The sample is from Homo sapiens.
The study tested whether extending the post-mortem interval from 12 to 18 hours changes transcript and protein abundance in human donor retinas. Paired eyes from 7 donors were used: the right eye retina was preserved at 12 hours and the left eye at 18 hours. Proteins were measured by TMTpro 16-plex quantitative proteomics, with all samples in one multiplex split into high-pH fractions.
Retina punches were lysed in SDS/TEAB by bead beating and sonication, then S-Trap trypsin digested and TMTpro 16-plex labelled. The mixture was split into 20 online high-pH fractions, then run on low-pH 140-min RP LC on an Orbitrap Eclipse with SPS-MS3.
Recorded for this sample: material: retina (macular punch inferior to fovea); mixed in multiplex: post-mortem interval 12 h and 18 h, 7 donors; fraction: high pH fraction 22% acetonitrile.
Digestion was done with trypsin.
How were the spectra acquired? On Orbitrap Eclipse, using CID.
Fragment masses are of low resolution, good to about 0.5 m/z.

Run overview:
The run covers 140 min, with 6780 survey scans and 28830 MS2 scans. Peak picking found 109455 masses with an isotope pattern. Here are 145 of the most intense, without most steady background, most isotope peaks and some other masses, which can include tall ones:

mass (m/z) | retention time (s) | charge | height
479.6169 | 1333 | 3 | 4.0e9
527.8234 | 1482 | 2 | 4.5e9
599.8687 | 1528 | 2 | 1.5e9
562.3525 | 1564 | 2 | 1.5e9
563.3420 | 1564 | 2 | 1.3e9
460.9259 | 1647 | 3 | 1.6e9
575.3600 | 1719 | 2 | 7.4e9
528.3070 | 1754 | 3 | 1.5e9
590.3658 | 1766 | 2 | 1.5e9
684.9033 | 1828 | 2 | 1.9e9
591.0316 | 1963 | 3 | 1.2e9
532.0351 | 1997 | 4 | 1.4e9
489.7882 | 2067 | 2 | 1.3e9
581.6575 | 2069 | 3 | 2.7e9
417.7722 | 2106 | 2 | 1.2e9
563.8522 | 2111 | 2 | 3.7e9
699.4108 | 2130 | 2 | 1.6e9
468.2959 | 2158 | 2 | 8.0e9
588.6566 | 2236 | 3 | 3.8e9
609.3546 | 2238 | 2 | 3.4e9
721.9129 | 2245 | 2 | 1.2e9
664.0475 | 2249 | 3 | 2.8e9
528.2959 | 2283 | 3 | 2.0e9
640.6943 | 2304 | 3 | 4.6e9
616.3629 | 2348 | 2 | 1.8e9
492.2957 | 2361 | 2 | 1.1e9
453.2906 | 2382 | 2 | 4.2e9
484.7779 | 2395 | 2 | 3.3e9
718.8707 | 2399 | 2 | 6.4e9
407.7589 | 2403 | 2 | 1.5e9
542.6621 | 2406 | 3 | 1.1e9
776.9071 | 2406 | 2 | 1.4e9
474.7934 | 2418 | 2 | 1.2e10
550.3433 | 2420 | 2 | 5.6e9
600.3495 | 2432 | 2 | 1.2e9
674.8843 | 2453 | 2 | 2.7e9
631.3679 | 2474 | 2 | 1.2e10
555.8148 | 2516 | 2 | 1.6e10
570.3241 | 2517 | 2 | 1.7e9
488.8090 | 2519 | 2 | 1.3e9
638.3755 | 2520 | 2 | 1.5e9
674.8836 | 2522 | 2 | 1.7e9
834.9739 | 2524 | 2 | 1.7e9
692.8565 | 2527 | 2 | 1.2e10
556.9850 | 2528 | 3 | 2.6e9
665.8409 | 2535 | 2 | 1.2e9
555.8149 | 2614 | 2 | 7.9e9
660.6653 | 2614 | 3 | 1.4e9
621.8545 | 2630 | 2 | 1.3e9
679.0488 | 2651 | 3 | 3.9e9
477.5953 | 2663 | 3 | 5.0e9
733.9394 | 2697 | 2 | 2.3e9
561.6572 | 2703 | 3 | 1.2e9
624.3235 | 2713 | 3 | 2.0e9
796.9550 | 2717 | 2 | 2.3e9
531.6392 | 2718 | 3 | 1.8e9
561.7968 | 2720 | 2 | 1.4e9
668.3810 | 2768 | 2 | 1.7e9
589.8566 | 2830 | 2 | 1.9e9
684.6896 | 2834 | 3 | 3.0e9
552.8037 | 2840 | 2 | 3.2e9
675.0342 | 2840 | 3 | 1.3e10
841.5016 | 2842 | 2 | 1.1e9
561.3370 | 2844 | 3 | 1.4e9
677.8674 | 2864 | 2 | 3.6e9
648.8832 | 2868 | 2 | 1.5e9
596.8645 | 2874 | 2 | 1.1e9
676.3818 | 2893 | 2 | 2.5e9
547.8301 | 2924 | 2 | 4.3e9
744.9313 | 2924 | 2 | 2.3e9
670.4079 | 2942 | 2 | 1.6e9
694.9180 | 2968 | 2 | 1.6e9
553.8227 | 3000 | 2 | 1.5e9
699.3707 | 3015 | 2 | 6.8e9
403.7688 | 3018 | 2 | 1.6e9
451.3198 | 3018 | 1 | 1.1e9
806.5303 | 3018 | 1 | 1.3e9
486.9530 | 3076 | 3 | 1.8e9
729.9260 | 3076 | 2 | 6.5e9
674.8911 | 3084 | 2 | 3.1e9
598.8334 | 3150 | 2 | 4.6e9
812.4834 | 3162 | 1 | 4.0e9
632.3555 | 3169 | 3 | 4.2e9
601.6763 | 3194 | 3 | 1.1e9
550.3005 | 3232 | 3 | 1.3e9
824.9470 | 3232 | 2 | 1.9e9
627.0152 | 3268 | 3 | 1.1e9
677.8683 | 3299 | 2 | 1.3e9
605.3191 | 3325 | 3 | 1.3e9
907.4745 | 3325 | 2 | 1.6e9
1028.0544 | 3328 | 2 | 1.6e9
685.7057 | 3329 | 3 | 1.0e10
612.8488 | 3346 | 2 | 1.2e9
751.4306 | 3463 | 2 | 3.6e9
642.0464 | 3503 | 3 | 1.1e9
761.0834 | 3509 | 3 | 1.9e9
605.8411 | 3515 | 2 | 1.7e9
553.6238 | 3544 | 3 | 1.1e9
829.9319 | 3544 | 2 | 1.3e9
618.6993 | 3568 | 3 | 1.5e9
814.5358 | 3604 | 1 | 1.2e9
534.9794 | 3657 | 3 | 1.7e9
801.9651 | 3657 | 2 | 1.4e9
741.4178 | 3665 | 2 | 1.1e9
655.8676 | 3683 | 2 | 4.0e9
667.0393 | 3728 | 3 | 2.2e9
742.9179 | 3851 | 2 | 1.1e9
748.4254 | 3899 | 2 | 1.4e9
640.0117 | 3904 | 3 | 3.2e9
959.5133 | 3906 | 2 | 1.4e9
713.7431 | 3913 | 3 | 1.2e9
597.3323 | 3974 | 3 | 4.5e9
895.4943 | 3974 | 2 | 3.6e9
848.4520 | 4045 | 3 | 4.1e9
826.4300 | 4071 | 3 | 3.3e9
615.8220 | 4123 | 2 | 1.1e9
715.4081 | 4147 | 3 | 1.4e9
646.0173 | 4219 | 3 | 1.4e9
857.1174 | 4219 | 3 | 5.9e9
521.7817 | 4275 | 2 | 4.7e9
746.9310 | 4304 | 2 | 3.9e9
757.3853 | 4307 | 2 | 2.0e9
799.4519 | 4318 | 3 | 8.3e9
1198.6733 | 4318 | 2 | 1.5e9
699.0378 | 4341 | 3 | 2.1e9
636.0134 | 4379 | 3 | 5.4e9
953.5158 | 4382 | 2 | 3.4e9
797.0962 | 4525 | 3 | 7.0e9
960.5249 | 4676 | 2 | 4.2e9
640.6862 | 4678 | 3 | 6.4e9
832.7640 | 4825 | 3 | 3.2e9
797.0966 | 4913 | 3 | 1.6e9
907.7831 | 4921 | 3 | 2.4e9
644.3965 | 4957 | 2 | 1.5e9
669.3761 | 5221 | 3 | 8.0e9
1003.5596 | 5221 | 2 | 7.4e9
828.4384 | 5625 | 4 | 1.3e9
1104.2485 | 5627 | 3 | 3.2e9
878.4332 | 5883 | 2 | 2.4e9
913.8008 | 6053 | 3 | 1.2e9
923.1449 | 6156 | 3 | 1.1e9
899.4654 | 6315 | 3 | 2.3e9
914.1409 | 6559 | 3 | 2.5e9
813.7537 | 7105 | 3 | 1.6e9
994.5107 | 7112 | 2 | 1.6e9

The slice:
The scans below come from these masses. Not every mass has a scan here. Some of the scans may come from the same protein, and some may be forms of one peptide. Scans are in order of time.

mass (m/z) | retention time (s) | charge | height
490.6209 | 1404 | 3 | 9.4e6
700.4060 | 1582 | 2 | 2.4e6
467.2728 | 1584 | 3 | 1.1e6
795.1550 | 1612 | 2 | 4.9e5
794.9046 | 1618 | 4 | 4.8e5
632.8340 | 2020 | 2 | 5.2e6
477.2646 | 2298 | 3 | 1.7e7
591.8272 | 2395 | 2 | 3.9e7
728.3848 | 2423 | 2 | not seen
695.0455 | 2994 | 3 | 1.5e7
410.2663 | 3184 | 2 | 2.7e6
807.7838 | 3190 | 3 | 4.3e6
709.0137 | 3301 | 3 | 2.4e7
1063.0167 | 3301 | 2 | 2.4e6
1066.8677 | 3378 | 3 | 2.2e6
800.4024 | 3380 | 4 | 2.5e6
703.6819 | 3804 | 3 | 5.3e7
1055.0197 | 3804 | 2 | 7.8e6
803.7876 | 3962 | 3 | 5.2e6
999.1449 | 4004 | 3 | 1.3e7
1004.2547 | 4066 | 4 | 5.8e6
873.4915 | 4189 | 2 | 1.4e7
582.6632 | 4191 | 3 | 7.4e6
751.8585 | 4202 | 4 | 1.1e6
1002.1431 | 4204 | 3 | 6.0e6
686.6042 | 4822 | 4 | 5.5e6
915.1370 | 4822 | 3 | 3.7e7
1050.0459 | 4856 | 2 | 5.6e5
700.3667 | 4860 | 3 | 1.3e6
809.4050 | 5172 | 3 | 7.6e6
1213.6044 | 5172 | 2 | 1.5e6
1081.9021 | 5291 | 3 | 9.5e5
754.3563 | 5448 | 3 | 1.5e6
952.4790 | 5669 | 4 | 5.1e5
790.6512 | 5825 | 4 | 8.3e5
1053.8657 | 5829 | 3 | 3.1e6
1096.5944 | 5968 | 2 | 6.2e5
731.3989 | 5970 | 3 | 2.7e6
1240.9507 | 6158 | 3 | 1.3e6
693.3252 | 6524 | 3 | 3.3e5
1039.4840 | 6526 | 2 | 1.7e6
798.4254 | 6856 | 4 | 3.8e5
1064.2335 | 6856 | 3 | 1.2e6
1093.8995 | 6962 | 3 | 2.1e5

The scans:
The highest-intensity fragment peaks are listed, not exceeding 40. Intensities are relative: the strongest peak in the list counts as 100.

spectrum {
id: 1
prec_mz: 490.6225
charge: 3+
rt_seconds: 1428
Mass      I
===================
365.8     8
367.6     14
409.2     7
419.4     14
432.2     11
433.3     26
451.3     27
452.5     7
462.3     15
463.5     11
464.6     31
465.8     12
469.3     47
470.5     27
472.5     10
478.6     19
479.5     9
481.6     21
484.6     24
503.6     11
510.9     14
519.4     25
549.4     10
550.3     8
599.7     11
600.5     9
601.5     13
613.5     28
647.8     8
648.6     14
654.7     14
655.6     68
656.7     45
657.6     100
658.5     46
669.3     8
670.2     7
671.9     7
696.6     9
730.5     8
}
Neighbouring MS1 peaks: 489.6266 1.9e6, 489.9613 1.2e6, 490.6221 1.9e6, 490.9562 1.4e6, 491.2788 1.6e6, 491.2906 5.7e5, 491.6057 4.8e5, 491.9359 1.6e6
Best candidate: (tmtpro)-QPPLSSQRPR
Probability: 98%
Close rivals: none close
What each peak is: 365.8 y6++, 433.3 b1, 519.4 y9++, 648.6 b9++, 730.5 y6

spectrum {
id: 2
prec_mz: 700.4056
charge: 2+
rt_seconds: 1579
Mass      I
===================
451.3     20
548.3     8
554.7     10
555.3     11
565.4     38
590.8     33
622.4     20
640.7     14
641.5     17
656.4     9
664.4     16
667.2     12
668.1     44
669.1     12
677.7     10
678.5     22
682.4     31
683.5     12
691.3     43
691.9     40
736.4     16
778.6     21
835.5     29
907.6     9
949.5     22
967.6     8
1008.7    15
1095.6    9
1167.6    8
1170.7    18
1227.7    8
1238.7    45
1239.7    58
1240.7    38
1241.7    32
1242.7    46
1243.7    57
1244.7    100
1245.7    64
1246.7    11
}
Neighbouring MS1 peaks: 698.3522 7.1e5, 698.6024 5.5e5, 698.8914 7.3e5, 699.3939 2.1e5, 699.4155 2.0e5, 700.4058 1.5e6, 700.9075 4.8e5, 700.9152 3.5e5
Best candidate: (tmtpro)-STENVNK(tmtpro)
Probability: 99%
Close rivals: none close
What each peak is: 451.3 y1, 548.3 y2-NH3, 565.4 y2, 622.4 b3, 664.4 y3, 691.3 precursor-H2O++, 736.4 b4, 778.6 y4, 835.5 b5, 907.6 y5, 949.5 b6, 1008.7 y6

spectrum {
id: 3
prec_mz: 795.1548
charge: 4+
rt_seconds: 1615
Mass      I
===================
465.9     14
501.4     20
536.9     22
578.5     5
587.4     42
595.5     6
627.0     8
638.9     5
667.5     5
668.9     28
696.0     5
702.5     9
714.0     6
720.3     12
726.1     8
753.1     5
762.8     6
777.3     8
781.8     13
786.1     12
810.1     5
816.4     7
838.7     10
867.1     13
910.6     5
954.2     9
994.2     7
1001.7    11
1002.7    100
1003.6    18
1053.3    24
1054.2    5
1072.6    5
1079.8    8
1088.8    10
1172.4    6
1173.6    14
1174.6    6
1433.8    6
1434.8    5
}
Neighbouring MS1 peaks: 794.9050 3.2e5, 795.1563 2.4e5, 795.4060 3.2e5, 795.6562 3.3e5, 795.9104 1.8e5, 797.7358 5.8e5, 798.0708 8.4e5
Best candidate: (tmtpro)-AGPNTAGGAATPSSGGGGGGGGSGGGAGGERPK(tmtpro) with an M+1 precursor
Probability: 90%
Close rivals: none close
What each peak is: 536.9 b10++, 587.4 b11++, 595.5 y10++, 638.9 y11++, 667.5 y12++, 668.9 y22+++, 696.0 y13++, 702.5 y23+++, 726.1 y24+++, 753.1 y15++, 781.8 y16++ or y27-H2O+++, 810.1 y17++, 838.7 y18++, 867.1 y19++, 910.6 y20++, 954.2 y21++, 1001.7 b9 or y7-NH3, 1002.7 y22++, 1053.3 y23++, 1072.6 b10, 1079.8 y24-H2O++ or b26++, 1088.8 y24++, 1173.6 b11, 1174.6 b11 iso1

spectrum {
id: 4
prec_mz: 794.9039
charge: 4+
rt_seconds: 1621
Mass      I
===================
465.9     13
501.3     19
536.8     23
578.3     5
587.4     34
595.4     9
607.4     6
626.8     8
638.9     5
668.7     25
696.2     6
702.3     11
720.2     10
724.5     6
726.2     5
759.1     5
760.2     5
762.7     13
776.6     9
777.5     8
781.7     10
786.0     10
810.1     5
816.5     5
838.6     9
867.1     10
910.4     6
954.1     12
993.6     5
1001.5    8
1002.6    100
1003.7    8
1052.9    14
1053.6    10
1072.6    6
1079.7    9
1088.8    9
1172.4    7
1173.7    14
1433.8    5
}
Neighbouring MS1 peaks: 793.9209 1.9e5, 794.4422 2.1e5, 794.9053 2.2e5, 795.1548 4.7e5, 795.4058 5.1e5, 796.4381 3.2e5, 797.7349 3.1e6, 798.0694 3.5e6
Best candidate: (tmtpro)-AGPNTAGGAATPSSGGGGGGGGSGGGAGGERPK(tmtpro)
Probability: 90%
Close rivals: none close
What each peak is: 536.8 b10++, 587.4 b11++, 595.4 y10++, 607.4 y20+++, 638.9 y11++, 668.7 y22+++, 702.3 y23+++, 724.5 y14++, 726.2 y24+++, 781.7 y16++, 810.1 y17++, 838.6 y18++, 867.1 y19++, 910.4 y20++, 954.1 y21++, 993.6 y22-H2O++, 1001.5 b9, 1002.6 y22++, 1052.9 y23++, 1072.6 b10, 1079.7 y24-H2O++ or b26++, 1088.8 y24++, 1173.7 b11

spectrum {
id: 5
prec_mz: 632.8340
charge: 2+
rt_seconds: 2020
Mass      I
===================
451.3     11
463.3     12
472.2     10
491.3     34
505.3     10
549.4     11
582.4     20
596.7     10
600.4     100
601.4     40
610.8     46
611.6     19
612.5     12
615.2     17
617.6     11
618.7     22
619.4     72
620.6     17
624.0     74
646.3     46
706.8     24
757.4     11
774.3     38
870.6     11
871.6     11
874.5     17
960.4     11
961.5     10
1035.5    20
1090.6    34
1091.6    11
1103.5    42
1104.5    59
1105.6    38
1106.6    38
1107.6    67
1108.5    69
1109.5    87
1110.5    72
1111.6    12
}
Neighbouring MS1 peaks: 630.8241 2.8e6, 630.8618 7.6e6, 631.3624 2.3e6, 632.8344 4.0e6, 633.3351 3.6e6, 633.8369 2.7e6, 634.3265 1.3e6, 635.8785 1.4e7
Best candidate: (tmtpro)-WQPSASER
Probability: 99%
Close rivals: none close
What each peak is: 463.3 a1, 491.3 b1, 619.4 b2, 620.6 b2 iso1, 624.0 precursor-H2O++, 646.3 y6, 757.4 y7-NH3, 774.3 y7, 874.5 b5, 961.5 b6, 1090.6 b7, 1091.6 b7 iso1

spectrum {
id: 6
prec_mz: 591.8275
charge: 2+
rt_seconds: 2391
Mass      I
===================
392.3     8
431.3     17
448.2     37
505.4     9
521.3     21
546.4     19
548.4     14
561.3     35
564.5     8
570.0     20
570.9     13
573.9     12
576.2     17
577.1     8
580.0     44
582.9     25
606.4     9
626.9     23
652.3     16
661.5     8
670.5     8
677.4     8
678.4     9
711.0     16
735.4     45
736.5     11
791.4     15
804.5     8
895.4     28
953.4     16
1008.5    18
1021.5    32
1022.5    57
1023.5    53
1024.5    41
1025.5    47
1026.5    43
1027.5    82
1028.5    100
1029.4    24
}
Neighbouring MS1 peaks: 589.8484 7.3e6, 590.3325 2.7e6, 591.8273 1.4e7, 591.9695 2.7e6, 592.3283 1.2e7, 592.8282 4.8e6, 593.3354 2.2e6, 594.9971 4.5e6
Best candidate: (tmtpro)-SLTEC(cam)LR
Probability: 99%
Close rivals: none close
What each peak is: 392.3 b1, 448.2 y3, 505.4 b2, 582.9 precursor-H2O++, 606.4 b3, 678.4 y5, 735.4 b4, 736.5 b4 iso1, 791.4 y6, 895.4 b5, 1008.5 b6

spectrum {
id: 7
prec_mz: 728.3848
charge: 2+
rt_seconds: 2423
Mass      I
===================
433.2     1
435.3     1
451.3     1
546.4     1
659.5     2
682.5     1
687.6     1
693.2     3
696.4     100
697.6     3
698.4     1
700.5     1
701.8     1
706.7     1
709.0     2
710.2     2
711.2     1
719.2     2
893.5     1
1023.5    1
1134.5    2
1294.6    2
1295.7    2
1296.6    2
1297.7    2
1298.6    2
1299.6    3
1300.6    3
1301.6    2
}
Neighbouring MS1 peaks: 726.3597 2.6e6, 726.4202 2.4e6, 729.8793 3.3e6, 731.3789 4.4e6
Best candidate: (tmtpro)-QLIMQSEM(ox)R
Probability: 70%
Close rivals: (tmtpro)-QLIM(ox)QSEMR, 20%
These differ only in where the modification sits.
What each peak is, taking the likeliest candidate: 1134.5 b7

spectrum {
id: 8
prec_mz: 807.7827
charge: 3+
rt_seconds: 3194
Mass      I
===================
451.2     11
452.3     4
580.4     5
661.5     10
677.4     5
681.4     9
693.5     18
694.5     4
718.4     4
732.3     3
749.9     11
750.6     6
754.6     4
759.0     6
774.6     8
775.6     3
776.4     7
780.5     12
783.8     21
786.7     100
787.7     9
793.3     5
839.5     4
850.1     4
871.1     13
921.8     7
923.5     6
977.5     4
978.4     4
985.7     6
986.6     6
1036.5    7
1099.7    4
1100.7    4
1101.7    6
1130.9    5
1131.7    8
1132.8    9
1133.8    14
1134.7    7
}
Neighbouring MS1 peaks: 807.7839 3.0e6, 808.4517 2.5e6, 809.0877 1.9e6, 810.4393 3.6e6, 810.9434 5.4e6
Best candidate: (tmtpro)-M(ox)K(tmtpro)GEAEDILETEK(tmtpro)
Probability: 98%
Close rivals: none close
What each peak is: 451.2 y1, 580.4 y2, 681.4 y3, 693.5 b7++, 749.9 b8++, 871.1 b10++, 1036.5 y6

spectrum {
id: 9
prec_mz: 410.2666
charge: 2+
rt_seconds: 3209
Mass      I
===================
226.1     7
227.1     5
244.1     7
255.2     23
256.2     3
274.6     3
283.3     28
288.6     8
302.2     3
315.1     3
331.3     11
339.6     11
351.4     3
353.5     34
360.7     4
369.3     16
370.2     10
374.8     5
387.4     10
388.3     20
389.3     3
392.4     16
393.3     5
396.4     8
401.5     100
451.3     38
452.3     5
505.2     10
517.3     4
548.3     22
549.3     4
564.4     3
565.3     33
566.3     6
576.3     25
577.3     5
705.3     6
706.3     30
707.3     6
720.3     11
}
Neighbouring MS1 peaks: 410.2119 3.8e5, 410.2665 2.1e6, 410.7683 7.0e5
Best candidate: unknown

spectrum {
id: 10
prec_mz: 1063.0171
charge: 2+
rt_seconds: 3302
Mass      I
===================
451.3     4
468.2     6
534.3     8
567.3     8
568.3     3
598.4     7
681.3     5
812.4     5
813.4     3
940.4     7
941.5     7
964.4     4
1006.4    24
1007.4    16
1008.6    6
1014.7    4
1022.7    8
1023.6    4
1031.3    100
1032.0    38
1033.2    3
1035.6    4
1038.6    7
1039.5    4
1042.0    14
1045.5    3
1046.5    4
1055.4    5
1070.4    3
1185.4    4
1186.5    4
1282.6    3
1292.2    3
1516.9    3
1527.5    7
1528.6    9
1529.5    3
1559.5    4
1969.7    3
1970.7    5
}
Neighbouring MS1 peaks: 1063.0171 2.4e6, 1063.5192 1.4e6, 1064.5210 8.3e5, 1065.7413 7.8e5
Best candidate: (tmtpro)-YVNMQDPEMDM(ox)K(tmtpro)
Probability: 90%
Close rivals: none close
What each peak is: 451.3 y1, 468.2 b1, 567.3 b2, 568.3 b2 iso1, 598.4 y2, 681.3 b3, 812.4 b4, 813.4 b4 iso1, 940.4 b5, 1038.6 b6-NH3, 1039.5 b6-NH3 iso1, 1055.4 b6, 1070.4 y6, 1185.4 y7, 1186.5 y7 iso1, 1527.5 b10

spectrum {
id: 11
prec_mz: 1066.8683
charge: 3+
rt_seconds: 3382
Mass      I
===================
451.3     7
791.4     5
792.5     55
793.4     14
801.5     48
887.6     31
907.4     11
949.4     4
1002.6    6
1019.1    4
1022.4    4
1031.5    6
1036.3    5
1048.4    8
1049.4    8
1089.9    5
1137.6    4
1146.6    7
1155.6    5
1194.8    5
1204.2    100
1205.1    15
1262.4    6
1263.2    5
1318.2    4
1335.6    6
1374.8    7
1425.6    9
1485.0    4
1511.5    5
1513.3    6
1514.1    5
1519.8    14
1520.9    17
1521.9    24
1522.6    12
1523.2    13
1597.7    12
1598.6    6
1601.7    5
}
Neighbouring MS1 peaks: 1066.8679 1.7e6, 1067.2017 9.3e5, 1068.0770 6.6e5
Best candidate: (tmtpro)-TYTESYIARPDGDC(cam)ASSLN(deam)GGNIK(tmtpro)
Probability: 90%
Close rivals: none close
What each peak is: 451.3 y1, 792.5 y5, 793.4 y5 iso1, 801.5 b11++, 887.6 b13++, 907.4 y6, 1002.6 y7-H2O, 1019.1 y17++, 1031.5 b6-H2O, 1049.4 b6, 1089.9 b17++, 1137.6 b18-H2O++, 1146.6 b18++, 1204.2 b19++, 1318.2 b22++, 1374.8 b23++, 1425.6 y11, 1522.6 y12-H2O, 1597.7 y13, 1598.6 y13 iso1, 1601.7 b11

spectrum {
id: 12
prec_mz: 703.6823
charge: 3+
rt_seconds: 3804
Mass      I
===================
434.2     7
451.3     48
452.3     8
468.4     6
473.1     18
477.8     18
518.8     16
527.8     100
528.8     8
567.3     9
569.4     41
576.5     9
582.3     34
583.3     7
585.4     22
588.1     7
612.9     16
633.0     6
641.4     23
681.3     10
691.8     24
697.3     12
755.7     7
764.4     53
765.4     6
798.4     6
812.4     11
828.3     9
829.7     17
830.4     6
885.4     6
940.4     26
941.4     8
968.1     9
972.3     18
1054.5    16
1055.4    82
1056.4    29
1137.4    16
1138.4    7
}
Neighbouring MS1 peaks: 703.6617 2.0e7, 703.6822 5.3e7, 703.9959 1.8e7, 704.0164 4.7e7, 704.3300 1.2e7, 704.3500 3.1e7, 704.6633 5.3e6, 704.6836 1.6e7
Against scan 10, the neutral mass is about 15.99 Da lighter. The peaks in common include scan 10's b1, b2, b3, b4, b5, b6 and y1. Shifted by that mass: scan 10's y2 to 582.3, y6 to 1054.5.
Best candidate: (tmtpro)-YVNMQDPEMDMK(tmtpro)
Probability: 99%
Close rivals: none close
What each peak is: 434.2 y1-NH3, 451.3 y1, 452.3 y1 iso1, 468.4 b1, 518.8 y6-H2O++, 527.8 y6++, 567.3 b2, 582.3 y2, 583.3 y2 iso1, 585.4 y7++, 641.4 b8++, 681.3 b3, 697.3 y3, 764.4 b10++, 812.4 b4, 828.3 y4, 829.7 b11++, 940.4 b5, 941.4 b5 iso1, 1054.5 y6, 1055.4 b6, 1056.4 b6 iso1

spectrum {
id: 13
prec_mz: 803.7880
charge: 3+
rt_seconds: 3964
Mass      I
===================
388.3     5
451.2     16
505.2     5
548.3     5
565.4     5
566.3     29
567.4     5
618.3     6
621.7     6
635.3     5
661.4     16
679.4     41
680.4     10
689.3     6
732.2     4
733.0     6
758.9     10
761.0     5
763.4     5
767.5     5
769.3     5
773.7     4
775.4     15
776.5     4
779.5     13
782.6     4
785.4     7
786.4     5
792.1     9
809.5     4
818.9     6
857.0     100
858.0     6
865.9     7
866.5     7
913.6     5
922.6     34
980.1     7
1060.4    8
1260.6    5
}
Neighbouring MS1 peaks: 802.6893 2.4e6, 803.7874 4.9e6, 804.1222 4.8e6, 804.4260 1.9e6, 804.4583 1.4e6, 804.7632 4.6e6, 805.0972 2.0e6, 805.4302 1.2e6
Best candidate: (tmtpro)-EQQEQLSLQQTIIDK(tmtpro)
Probability: 99%
Close rivals: none close
What each peak is: 451.2 y1, 548.3 y2-H2O, 565.4 b7-H2O++, 566.3 y2, 567.4 y2 iso1, 621.7 b8-H2O++, 661.4 y3-H2O, 679.4 y3, 680.4 y3 iso1, 732.2 y10++, 758.9 b10++, 775.4 y4-NH3, 776.5 y4-NH3 iso1, 792.1 y4, 809.5 b11++, 857.0 b12-H2O++, 865.9 b12++, 913.6 b13-H2O++, 922.6 b13++, 1060.4 b6, 1260.6 b8

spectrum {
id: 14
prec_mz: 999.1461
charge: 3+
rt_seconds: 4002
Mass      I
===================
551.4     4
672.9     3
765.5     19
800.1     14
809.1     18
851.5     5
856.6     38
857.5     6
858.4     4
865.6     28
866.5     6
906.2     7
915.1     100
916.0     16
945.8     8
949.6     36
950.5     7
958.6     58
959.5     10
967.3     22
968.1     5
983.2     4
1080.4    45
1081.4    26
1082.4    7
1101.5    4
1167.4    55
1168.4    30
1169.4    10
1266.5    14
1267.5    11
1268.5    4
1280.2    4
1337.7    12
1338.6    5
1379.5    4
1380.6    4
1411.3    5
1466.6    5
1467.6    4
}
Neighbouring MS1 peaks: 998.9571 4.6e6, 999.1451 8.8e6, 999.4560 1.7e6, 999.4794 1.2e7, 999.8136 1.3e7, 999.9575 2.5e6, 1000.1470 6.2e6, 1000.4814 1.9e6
Best candidate: (tmtpro)-LMHTAAGDEGGGQSLVSPGSC(cam)LEDFR
Probability: 90%
Close rivals: none close
What each peak is: 551.4 b8++, 672.9 b11++, 765.5 b13++, 800.1 b14-H2O++, 809.1 b14++, 856.6 b15-H2O++, 865.6 b15++, 915.1 b16++, 949.6 b17-H2O++, 958.6 b17++, 983.2 y8, 1080.4 y9, 1081.4 y9 iso1, 1101.5 b8, 1167.4 y10, 1168.4 y10 iso1, 1266.5 y11, 1267.5 y11 iso1, 1280.2 b23++, 1337.7 b24++, 1379.5 y12, 1380.6 y12 iso1, 1411.3 b25++, 1466.6 y13, 1467.6 y13 iso1

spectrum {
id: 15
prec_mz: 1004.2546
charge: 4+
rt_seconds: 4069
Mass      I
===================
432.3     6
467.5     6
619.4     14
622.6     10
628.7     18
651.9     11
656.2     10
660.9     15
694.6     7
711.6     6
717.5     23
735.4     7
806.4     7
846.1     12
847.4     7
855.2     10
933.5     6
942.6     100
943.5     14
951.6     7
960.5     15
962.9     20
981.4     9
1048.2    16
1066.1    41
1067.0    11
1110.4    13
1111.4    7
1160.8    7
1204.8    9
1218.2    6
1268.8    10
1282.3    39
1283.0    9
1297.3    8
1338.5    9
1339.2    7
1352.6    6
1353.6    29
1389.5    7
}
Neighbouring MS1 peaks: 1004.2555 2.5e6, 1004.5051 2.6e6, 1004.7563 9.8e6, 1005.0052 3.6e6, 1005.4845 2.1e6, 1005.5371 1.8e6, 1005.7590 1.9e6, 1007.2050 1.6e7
Best candidate: (tmtpro)-GSGTGAAGASDTTIK(tmtpro)PNPENTGPTLEWDNYDLR
Probability: 90%
Close rivals: none close
What each peak is: 619.4 b12++, 711.6 y11++, 735.4 b6, 806.4 b7, 847.4 y14++, 855.2 y19+++, 942.6 b15++, 951.6 y16-H2O++, 960.5 y16++, 981.4 y7, 1048.2 b17++, 1066.1 y18++, 1110.4 y8, 1111.4 y8 iso1, 1268.8 b21++, 1282.3 y19++, 1297.3 b22++, 1339.2 y20++, 1389.5 y21++

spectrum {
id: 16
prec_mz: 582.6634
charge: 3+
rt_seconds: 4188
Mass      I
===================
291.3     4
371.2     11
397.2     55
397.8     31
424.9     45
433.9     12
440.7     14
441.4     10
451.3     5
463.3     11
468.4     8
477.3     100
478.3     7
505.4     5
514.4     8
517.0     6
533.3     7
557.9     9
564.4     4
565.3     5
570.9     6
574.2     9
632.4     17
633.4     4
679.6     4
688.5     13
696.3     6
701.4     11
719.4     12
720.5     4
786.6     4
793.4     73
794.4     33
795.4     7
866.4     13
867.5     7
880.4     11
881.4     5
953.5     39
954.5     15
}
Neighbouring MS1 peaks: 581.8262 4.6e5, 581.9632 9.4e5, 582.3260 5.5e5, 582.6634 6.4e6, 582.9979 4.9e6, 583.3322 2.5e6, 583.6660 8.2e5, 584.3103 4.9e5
Best candidate: (tmtpro)-EVVSFSPDPLPVR
Probability: 99%
Close rivals: none close
What each peak is: 291.3 y5++, 371.2 y3, 397.2 y7++, 433.9 b5++, 440.7 y8++, 468.4 b6-H2O++, 477.3 b6++, 514.4 y9++, 517.0 b7-H2O++, 533.3 b2, 557.9 y10++, 564.4 y5-NH3, 632.4 b3, 633.4 b3 iso1, 688.5 b10++, 696.3 y6, 701.4 b4-H2O, 719.4 b4, 720.5 b4 iso1, 786.6 b12++, 793.4 y7, 794.4 y7 iso1, 866.4 b5, 867.5 b5 iso1, 880.4 y8, 881.4 y8 iso1, 953.5 b6, 954.5 b6 iso1

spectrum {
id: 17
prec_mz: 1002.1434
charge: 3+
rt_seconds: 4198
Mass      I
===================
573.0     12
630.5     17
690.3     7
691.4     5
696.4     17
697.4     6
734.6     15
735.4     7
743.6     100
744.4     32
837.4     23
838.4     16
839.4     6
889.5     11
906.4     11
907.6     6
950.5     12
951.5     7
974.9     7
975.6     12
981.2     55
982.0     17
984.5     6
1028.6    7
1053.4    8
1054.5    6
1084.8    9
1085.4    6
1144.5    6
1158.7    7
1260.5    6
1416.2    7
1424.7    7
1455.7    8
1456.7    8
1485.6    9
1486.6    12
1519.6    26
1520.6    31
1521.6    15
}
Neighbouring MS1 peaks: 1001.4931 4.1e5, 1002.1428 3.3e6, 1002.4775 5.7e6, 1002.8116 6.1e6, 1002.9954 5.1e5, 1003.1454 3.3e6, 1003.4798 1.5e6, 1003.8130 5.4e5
Best candidate: (tmtpro)-VEYPIM(ox)YSTDPEN(deam)GHIFNC(cam)IQR
Probability: 85%
Close rivals: another sequence or form, 15%
What each peak is: 573.0 y9++, 630.5 y10++, 690.3 y5, 696.4 b3, 697.4 b3 iso1, 734.6 y12-H2O++ or y12-NH3++, 743.6 y12++, 837.4 y6, 838.4 y6 iso1, 906.4 b5, 907.6 b5 iso1, 950.5 y7, 951.5 y7 iso1, 1053.4 b6, 1054.5 b6 iso1, 1084.8 b16++, 1144.5 y9, 1485.6 y12, 1519.6 b10

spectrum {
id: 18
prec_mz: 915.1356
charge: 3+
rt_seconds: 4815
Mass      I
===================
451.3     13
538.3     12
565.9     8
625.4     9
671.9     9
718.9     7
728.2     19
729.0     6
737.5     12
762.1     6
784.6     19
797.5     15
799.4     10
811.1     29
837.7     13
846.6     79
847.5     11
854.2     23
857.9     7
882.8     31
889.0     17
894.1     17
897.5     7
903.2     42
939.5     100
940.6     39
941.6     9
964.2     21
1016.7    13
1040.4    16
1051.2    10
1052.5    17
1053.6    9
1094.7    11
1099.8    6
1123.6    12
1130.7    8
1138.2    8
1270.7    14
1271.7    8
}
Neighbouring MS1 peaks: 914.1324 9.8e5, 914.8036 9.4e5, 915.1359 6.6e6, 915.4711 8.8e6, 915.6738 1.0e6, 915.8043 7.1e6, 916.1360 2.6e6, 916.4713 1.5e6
Best candidate: (tmtpro)-GLEYAEMTATTLETESSSSK(tmtpro)
Probability: 90%
Close rivals: none close
What each peak is: 451.3 y1, 538.3 y2, 625.4 y3, 737.5 y11++, 784.6 b12-H2O++, 799.4 y5, 857.9 b13++, 889.0 y14++, 939.5 a6, 964.2 b15-H2O++, 1016.7 b16++, 1051.2 b17-H2O++, 1094.7 b18-H2O++, 1138.2 b19-H2O++, 1270.7 b9

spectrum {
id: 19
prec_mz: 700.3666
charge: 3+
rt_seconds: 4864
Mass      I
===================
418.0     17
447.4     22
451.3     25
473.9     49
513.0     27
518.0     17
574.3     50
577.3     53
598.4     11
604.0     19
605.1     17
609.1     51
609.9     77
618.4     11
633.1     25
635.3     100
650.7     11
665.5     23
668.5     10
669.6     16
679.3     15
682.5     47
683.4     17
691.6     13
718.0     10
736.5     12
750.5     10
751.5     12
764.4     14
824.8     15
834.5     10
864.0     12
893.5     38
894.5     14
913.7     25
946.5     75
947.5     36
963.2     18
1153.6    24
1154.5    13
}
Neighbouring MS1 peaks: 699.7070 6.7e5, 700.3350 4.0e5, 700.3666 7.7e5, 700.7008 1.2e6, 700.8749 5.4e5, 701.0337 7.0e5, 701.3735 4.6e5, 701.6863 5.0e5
Best candidate: (tmtpro)-VTC(cam)VEMEPLAEYVVR
Probability: 90%
Close rivals: none close
What each peak is: 473.9 y8++, 577.3 b7++, 604.0 y10++, 665.5 y5 or b3, 668.5 y11++, 682.5 b9++, 718.0 y12++ or b10++, 736.5 y6, 764.4 b4, 864.0 b12++, 893.5 b5, 894.5 b5 iso1, 913.7 b13++, 946.5 y8, 947.5 y8 iso1, 963.2 b14++, 1153.6 b7, 1154.5 b7 iso1

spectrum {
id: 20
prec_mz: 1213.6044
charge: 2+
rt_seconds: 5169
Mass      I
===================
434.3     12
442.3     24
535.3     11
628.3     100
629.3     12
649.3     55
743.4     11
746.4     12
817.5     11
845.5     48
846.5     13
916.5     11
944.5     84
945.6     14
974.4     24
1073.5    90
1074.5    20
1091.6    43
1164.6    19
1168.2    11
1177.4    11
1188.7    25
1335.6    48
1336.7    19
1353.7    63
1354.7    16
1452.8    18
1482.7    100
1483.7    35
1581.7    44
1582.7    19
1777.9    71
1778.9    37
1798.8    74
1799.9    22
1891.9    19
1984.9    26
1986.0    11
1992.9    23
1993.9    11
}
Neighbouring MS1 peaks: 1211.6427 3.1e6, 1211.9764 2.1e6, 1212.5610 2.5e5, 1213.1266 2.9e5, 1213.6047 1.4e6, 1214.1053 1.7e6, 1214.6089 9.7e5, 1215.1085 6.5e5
Best candidate: (tmtpro)-ETNPVVFFDVC(cam)ADGEPLGR
Probability: 99%
Close rivals: none close
What each peak is: 434.3 b1, 442.3 y4, 535.3 b2, 628.3 y6, 629.3 y6 iso1, 649.3 b3, 743.4 y7, 746.4 b4, 817.5 a5, 845.5 b5, 846.5 b5 iso1, 916.5 a6, 944.5 b6, 945.6 b6 iso1, 974.4 y9, 1073.5 y10, 1091.6 b7, 1188.7 y11, 1335.6 y12, 1353.7 b9, 1354.7 b9 iso1, 1452.8 b10, 1482.7 y13, 1483.7 y13 iso1, 1581.7 y14, 1582.7 y14 iso1, 1777.9 y16, 1778.9 y16 iso1, 1798.8 b13, 1799.9 b13 iso1, 1891.9 y17, 1984.9 b15, 1986.0 b15 iso1, 1992.9 y18, 1993.9 y18 iso1

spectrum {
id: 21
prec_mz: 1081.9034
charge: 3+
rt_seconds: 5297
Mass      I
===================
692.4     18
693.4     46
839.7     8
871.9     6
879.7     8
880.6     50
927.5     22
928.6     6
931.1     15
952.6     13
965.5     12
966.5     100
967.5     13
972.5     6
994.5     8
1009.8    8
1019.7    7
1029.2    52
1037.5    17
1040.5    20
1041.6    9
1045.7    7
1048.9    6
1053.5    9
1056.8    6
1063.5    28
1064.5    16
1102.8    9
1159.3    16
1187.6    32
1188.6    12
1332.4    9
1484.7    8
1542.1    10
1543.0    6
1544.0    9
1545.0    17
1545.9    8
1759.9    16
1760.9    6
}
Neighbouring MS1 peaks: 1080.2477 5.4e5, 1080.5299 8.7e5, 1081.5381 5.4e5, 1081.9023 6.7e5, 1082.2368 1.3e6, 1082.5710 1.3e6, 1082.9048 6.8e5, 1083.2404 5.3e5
Best candidate: (tmtpro)-NYTEDIFPVTPPELEETIRDEK(tmtpro)
Probability: 90%
Close rivals: none close
What each peak is: 692.4 b9++, 880.6 y12++, 927.5 b5, 928.6 b5 iso1, 931.1 y13++, 1029.2 y15++, 1040.5 b6, 1041.6 b6 iso1, 1102.8 y16++, 1159.3 y17++, 1187.6 b7, 1188.6 b7 iso1, 1484.7 b10, 1759.9 y12, 1760.9 y12 iso1

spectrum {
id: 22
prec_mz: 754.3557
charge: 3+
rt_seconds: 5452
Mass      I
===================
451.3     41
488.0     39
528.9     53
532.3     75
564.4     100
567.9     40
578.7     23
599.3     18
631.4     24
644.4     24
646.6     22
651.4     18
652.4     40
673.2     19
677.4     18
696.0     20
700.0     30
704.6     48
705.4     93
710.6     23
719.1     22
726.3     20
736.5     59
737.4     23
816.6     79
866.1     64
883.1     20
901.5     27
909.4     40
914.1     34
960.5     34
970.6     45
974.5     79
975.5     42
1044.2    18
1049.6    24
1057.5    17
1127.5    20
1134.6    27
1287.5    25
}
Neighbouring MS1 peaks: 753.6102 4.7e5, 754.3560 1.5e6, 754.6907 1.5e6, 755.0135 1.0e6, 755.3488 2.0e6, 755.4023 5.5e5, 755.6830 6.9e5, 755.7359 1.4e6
Best candidate: (tmtpro)-AC(cam)DEEFAC(cam)PELEALFR
Probability: 90%
Close rivals: none close
What each peak is: 488.0 y8++, 567.9 y9++, 644.4 b8++, 651.4 b3, 909.4 b5, 914.1 b13++, 970.6 b14++, 974.5 y8, 975.5 y8 iso1, 1044.2 b15++, 1127.5 b7, 1134.6 y9, 1287.5 b8

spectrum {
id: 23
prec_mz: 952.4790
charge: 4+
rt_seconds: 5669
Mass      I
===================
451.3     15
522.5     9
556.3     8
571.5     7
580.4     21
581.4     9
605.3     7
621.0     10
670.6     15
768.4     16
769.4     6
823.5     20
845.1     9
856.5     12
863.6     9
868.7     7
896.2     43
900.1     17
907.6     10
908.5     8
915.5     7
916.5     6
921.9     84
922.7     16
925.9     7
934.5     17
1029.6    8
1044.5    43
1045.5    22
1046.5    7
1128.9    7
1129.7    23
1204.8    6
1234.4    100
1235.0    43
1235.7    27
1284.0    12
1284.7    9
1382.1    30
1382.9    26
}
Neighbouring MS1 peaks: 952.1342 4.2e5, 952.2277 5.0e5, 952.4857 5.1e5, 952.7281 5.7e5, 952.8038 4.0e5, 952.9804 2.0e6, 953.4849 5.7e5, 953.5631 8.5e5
Best candidate: (tmtpro)-DGQYFEPVVPLPDLVEVSSGEENEQVVFSHR with an M+1 precursor
Probability: 90%
Close rivals: none close
What each peak is: 571.5 b7++, 605.3 b3, 621.0 b8++, 670.6 b9++, 768.4 b4, 769.4 b4 iso1, 856.5 y23+++, 915.5 b5, 921.9 y25+++, 1044.5 b6, 1045.5 b6 iso1, 1128.9 y20++, 1234.4 y22++, 1284.0 y23++, 1382.1 y25++

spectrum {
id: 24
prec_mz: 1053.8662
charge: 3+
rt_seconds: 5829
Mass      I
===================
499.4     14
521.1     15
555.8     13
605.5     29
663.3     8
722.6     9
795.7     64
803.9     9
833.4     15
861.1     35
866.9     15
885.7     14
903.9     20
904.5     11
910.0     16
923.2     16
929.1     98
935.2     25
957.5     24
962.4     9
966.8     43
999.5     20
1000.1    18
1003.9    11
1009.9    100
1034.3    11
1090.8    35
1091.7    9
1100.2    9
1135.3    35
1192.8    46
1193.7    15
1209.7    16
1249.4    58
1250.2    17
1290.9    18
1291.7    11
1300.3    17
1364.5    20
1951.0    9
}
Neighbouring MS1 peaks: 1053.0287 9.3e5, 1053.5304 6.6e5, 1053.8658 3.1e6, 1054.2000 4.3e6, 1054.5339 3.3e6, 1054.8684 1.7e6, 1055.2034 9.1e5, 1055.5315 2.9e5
Best candidate: (tmtpro)-LAAGQHDLVPHYYVESIADLTEGLED
Probability: 99%
Close rivals: none close
What each peak is: 499.4 b7++, 555.8 b8++, 605.5 b9++, 663.3 y6, 722.6 b11++, 795.7 b19+++, 803.9 b12++, 833.4 b20+++, 866.9 b21+++, 885.7 b13++, 910.0 b22+++, 929.1 b23+++, 935.2 b14++, 962.4 y9, 966.8 b24+++, 999.5 b15++, 1009.9 b25+++, 1034.3 b16-H2O++, 1090.8 b17-H2O++, 1135.3 b18++, 1192.8 b19++, 1209.7 b9, 1249.4 b20++, 1290.9 b21-H2O++, 1364.5 b22++, 1951.0 y17

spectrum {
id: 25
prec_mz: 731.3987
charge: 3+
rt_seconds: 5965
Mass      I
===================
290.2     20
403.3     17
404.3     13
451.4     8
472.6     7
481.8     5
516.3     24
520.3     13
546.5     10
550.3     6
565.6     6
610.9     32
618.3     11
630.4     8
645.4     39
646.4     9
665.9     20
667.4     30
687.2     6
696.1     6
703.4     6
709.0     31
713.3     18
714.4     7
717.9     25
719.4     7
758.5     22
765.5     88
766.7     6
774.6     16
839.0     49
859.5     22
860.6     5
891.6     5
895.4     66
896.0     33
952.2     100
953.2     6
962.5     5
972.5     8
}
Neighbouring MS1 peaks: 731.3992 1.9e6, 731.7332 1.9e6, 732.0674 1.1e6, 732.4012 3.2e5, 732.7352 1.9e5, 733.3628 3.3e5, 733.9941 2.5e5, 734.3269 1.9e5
Best candidate: (tmtpro)-VPASMTAEELTLEILDR
Probability: 99%
Close rivals: none close
What each peak is: 290.2 y2, 403.3 y3, 481.8 b7++, 516.3 y4, 546.5 b8++, 610.9 b9++, 645.4 y5, 646.4 y5 iso1, 667.4 b10++, 709.0 b11-H2O++, 717.9 b11++, 758.5 y6, 765.5 b12-H2O++, 774.6 b12++, 839.0 b13++, 859.5 y7, 860.6 y7 iso1, 891.6 b6, 895.4 b14++ or y16++, 952.2 b15++, 962.5 b7, 972.5 y8

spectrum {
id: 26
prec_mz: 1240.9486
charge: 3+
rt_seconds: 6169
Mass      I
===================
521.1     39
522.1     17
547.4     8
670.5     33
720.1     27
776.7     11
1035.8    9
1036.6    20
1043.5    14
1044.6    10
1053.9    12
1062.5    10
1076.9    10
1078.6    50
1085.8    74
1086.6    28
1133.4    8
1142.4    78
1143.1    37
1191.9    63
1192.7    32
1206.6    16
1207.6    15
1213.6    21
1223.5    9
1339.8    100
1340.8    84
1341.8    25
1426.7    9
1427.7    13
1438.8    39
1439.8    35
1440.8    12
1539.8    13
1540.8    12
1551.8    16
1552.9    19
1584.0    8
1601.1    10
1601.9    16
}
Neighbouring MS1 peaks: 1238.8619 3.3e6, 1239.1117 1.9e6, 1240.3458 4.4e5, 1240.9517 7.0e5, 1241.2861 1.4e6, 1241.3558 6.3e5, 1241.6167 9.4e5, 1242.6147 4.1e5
Best candidate: (tmtpro)-AIDFEYYGYLDEDDGVIVPLEQEYEK(tmtpro)
Probability: 90%
Close rivals: none close
What each peak is: 670.5 y8++, 720.1 y9++, 776.7 y10++, 1043.5 b6, 1044.6 b6 iso1, 1085.8 b16++, 1142.4 b17++, 1191.9 b18++, 1206.6 b7, 1207.6 b7 iso1, 1339.8 y8 or y20++, 1426.7 b9, 1438.8 y9, 1439.8 y9 iso1, 1539.8 b10, 1540.8 b10 iso1, 1551.8 y10, 1552.9 y10 iso1

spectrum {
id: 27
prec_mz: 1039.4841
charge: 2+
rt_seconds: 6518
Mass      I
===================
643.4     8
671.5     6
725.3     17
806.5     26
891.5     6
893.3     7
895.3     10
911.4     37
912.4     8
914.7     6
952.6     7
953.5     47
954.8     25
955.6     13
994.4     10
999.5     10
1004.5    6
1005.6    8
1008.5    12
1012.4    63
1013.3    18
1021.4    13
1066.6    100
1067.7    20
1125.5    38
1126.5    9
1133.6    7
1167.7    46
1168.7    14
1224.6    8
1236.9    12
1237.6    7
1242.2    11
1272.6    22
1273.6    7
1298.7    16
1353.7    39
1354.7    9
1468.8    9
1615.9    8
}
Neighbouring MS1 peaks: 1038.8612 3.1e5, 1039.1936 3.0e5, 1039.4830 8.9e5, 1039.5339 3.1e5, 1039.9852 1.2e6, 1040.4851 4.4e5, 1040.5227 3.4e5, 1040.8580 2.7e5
Best candidate: (tmtpro)-LC(cam)DLFITGEDFDDDV
Probability: 99%
Close rivals: none close
What each peak is: 725.3 y6, 806.5 b4, 893.3 y8-H2O, 911.4 y8, 912.4 y8 iso1, 953.5 b5, 994.4 y9-H2O, 1012.4 y9, 1013.3 y9 iso1, 1066.6 b6, 1067.7 b6 iso1, 1125.5 y10, 1126.5 y10 iso1, 1167.7 b7, 1168.7 b7 iso1, 1224.6 b8, 1272.6 y11, 1273.6 y11 iso1, 1353.7 b9, 1354.7 b9 iso1, 1468.8 b10, 1615.9 b11

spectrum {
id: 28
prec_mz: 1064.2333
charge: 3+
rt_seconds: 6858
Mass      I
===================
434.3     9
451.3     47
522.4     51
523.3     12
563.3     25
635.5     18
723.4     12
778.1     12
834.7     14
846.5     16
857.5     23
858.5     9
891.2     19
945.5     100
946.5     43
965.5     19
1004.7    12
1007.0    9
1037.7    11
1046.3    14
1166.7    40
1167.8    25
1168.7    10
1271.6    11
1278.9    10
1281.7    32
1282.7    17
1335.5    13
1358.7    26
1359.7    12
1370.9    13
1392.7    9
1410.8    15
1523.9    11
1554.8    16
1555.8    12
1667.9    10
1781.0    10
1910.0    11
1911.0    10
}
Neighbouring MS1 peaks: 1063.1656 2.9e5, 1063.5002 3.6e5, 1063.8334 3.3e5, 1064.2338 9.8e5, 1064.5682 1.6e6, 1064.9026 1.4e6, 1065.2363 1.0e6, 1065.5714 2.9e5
Best candidate: (tmtpro)-EEPWVDPNSPVLLEDPVLC(triox)ALAK(tmtpro)
Probability: 85%
Close rivals: another sequence or form, 15%
What each peak is: 434.3 b1, 451.3 y1, 522.4 y2, 523.3 y2 iso1, 563.3 b2, 635.5 y3, 778.1 b11++, 834.7 b12++, 846.5 b4, 857.5 y5, 858.5 y5 iso1, 891.2 b13++, 945.5 b5, 946.5 b5 iso1, 1166.7 y8, 1271.6 b8, 1278.9 b20++, 1281.7 y9, 1282.7 y9 iso1, 1335.5 b21++, 1358.7 b9, 1359.7 b9 iso1, 1370.9 b22++, 1392.7 y10-H2O, 1410.8 y10, 1523.9 y11, 1554.8 b11, 1555.8 b11 iso1, 1667.9 b12, 1781.0 b13, 1910.0 b14, 1911.0 b14 iso1

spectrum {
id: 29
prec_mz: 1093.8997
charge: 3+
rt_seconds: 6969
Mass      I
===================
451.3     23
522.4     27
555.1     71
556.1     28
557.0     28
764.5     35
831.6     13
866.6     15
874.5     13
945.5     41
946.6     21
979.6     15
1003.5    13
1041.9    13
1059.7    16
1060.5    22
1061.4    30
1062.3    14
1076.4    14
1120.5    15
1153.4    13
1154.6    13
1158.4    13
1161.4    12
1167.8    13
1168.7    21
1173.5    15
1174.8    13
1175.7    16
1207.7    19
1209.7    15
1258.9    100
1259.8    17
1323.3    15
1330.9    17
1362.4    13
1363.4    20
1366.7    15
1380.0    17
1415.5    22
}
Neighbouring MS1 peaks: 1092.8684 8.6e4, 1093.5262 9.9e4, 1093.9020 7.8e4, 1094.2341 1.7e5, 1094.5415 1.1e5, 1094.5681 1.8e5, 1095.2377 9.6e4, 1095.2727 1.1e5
Compared with scan 28, this peptide measures about 89.00 Da heavier. Shared peaks include scan 28's b5, y1 and y2. Shifted by that mass, divided by the ion's charge: scan 28's b20++ to 1323.3, b21++ to 1380.0.
Best candidate: (tmtpro)-EEPWVDPNS(ph)PVLLEDPVLC(cam)ALAK(tmtpro)
Probability: 80%
Close rivals: another sequence or form, 20%
What each peak is: 451.3 y1, 522.4 y2, 866.6 y5, 874.5 b12++, 945.5 b5, 979.6 y6, 1060.5 b6, 1175.7 y8, 1207.7 b18++, 1323.3 b20++, 1330.9 b21-H3PO4++, 1380.0 b21++

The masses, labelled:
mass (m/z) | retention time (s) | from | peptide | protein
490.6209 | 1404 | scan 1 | (tmtpro)-QPPLSSQRPR | ENGASE
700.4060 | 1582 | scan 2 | (tmtpro)-STENVNK(tmtpro) | ARHGAP12
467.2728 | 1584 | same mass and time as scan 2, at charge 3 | (tmtpro)-STENVNK(tmtpro) | ARHGAP12
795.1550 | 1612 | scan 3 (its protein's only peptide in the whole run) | (tmtpro)-AGPNTAGGAATPSSGGGGGGGGSGGGAGGERPK(tmtpro) with an M+1 precursor | KIF3C (rests on one peptide)
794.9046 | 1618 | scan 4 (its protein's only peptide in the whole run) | (tmtpro)-AGPNTAGGAATPSSGGGGGGGGSGGGAGGERPK(tmtpro) | KIF3C (rests on one peptide)
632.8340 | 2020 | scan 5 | (tmtpro)-WQPSASER | ENGASE
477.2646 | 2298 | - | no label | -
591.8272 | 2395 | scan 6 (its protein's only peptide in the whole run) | (tmtpro)-SLTEC(cam)LR | NXNL1 (rests on one peptide)
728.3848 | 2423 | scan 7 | (tmtpro)-QLIMQSEM(ox)R (site uncertain) | PLGRKT
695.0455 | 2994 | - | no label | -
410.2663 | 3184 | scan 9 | no label | -
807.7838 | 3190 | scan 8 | (tmtpro)-M(ox)K(tmtpro)GEAEDILETEK(tmtpro) | PLGRKT
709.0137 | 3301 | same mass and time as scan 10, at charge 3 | (tmtpro)-YVNMQDPEMDM(ox)K(tmtpro) | NDUFS8
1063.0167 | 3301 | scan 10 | (tmtpro)-YVNMQDPEMDM(ox)K(tmtpro) | NDUFS8
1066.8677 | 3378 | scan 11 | (tmtpro)-TYTESYIARPDGDC(cam)ASSLN(deam)GGNIK(tmtpro) | ZC2HC1A
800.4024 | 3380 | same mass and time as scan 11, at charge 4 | (tmtpro)-TYTESYIARPDGDC(cam)ASSLN(deam)GGNIK(tmtpro) | ZC2HC1A
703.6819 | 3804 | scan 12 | (tmtpro)-YVNMQDPEMDMK(tmtpro) | NDUFS8
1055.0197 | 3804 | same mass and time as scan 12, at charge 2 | (tmtpro)-YVNMQDPEMDMK(tmtpro) | NDUFS8
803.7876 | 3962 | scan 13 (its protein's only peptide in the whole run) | (tmtpro)-EQQEQLSLQQTIIDK(tmtpro) | TANK (rests on one peptide)
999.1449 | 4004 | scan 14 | (tmtpro)-LMHTAAGDEGGGQSLVSPGSC(cam)LEDFR | COL4A2
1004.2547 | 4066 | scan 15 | (tmtpro)-GSGTGAAGASDTTIK(tmtpro)PNPENTGPTLEWDNYDLR | RANBP2 (or a close relative)
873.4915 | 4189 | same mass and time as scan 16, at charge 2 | (tmtpro)-EVVSFSPDPLPVR | ENGASE
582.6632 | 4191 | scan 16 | (tmtpro)-EVVSFSPDPLPVR | ENGASE
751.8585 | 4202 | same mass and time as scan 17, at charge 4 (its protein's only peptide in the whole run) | (tmtpro)-VEYPIM(ox)YSTDPEN(deam)GHIFNC(cam)IQR | MGST3 (rests on one peptide)
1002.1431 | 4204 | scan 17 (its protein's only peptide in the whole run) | (tmtpro)-VEYPIM(ox)YSTDPEN(deam)GHIFNC(cam)IQR | MGST3 (rests on one peptide)
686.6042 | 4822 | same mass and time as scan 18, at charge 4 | (tmtpro)-GLEYAEMTATTLETESSSSK(tmtpro) | NBEA
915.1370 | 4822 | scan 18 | (tmtpro)-GLEYAEMTATTLETESSSSK(tmtpro) | NBEA
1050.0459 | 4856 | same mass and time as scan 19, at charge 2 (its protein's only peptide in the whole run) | (tmtpro)-VTC(cam)VEMEPLAEYVVR | PTPRK (rests on one peptide)
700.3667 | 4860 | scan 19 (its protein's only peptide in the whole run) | (tmtpro)-VTC(cam)VEMEPLAEYVVR | PTPRK (rests on one peptide)
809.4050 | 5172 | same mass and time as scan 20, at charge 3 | (tmtpro)-ETNPVVFFDVC(cam)ADGEPLGR | RANBP2
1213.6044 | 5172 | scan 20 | (tmtpro)-ETNPVVFFDVC(cam)ADGEPLGR | RANBP2
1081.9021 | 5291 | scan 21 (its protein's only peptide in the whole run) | (tmtpro)-NYTEDIFPVTPPELEETIRDEK(tmtpro) | LRIF1 (rests on one peptide)
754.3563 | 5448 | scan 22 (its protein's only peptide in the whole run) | (tmtpro)-AC(cam)DEEFAC(cam)PELEALFR | ADCY1 (rests on one peptide)
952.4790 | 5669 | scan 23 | (tmtpro)-DGQYFEPVVPLPDLVEVSSGEENEQVVFSHR with an M+1 precursor | RANBP2 (or a close relative)
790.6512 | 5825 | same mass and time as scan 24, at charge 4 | (tmtpro)-LAAGQHDLVPHYYVESIADLTEGLED | PDXP (or a close relative)
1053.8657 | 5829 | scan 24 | (tmtpro)-LAAGQHDLVPHYYVESIADLTEGLED | PDXP (or a close relative)
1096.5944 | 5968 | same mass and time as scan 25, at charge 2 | (tmtpro)-VPASMTAEELTLEILDR | ARAP1
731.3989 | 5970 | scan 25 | (tmtpro)-VPASMTAEELTLEILDR | ARAP1
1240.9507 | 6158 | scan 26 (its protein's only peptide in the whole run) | (tmtpro)-AIDFEYYGYLDEDDGVIVPLEQEYEK(tmtpro) | ISY1 (rests on one peptide)
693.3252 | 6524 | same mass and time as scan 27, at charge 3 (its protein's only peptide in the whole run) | (tmtpro)-LC(cam)DLFITGEDFDDDV | MRNIP (rests on one peptide)
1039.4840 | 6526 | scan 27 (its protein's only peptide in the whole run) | (tmtpro)-LC(cam)DLFITGEDFDDDV | MRNIP (rests on one peptide)
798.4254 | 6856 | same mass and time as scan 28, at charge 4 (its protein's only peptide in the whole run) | (tmtpro)-EEPWVDPNSPVLLEDPVLC(triox)ALAK(tmtpro) | AKR1C1 (or a close relative) (rests on one peptide)
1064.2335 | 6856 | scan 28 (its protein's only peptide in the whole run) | (tmtpro)-EEPWVDPNSPVLLEDPVLC(triox)ALAK(tmtpro) | AKR1C1 (or a close relative) (rests on one peptide)
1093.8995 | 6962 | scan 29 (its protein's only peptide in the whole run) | (tmtpro)-EEPWVDPNS(ph)PVLLEDPVLC(cam)ALAK(tmtpro) (uncertain) | AKR1C1 (or a close relative), if the peptide is right (rests on one peptide)

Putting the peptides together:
- Scans 1, 5 and 16: 3 peptides of Cytosolic endo-beta-N-acetylglucosaminidase (ENGASE, Q8NFI3). These scans cover residues 61-73, 115-124 and 629-636 of its 743 residues.
- Scans 7 and 8: 2 peptides of Plasminogen receptor (KT) (PLGRKT, Q9HBL7). These scans cover residues 31-39 and 106-118 of its 147 residues.
- Scans 15, 20 and 23: 3 peptides of E3 SUMO-protein ligase RanBP2 (RANBP2, P49792). These scans cover residues 2198-2230, 2306-2336 and 3061-3079 of its 3224 residues. 2 of the peptides could also come from a close relative.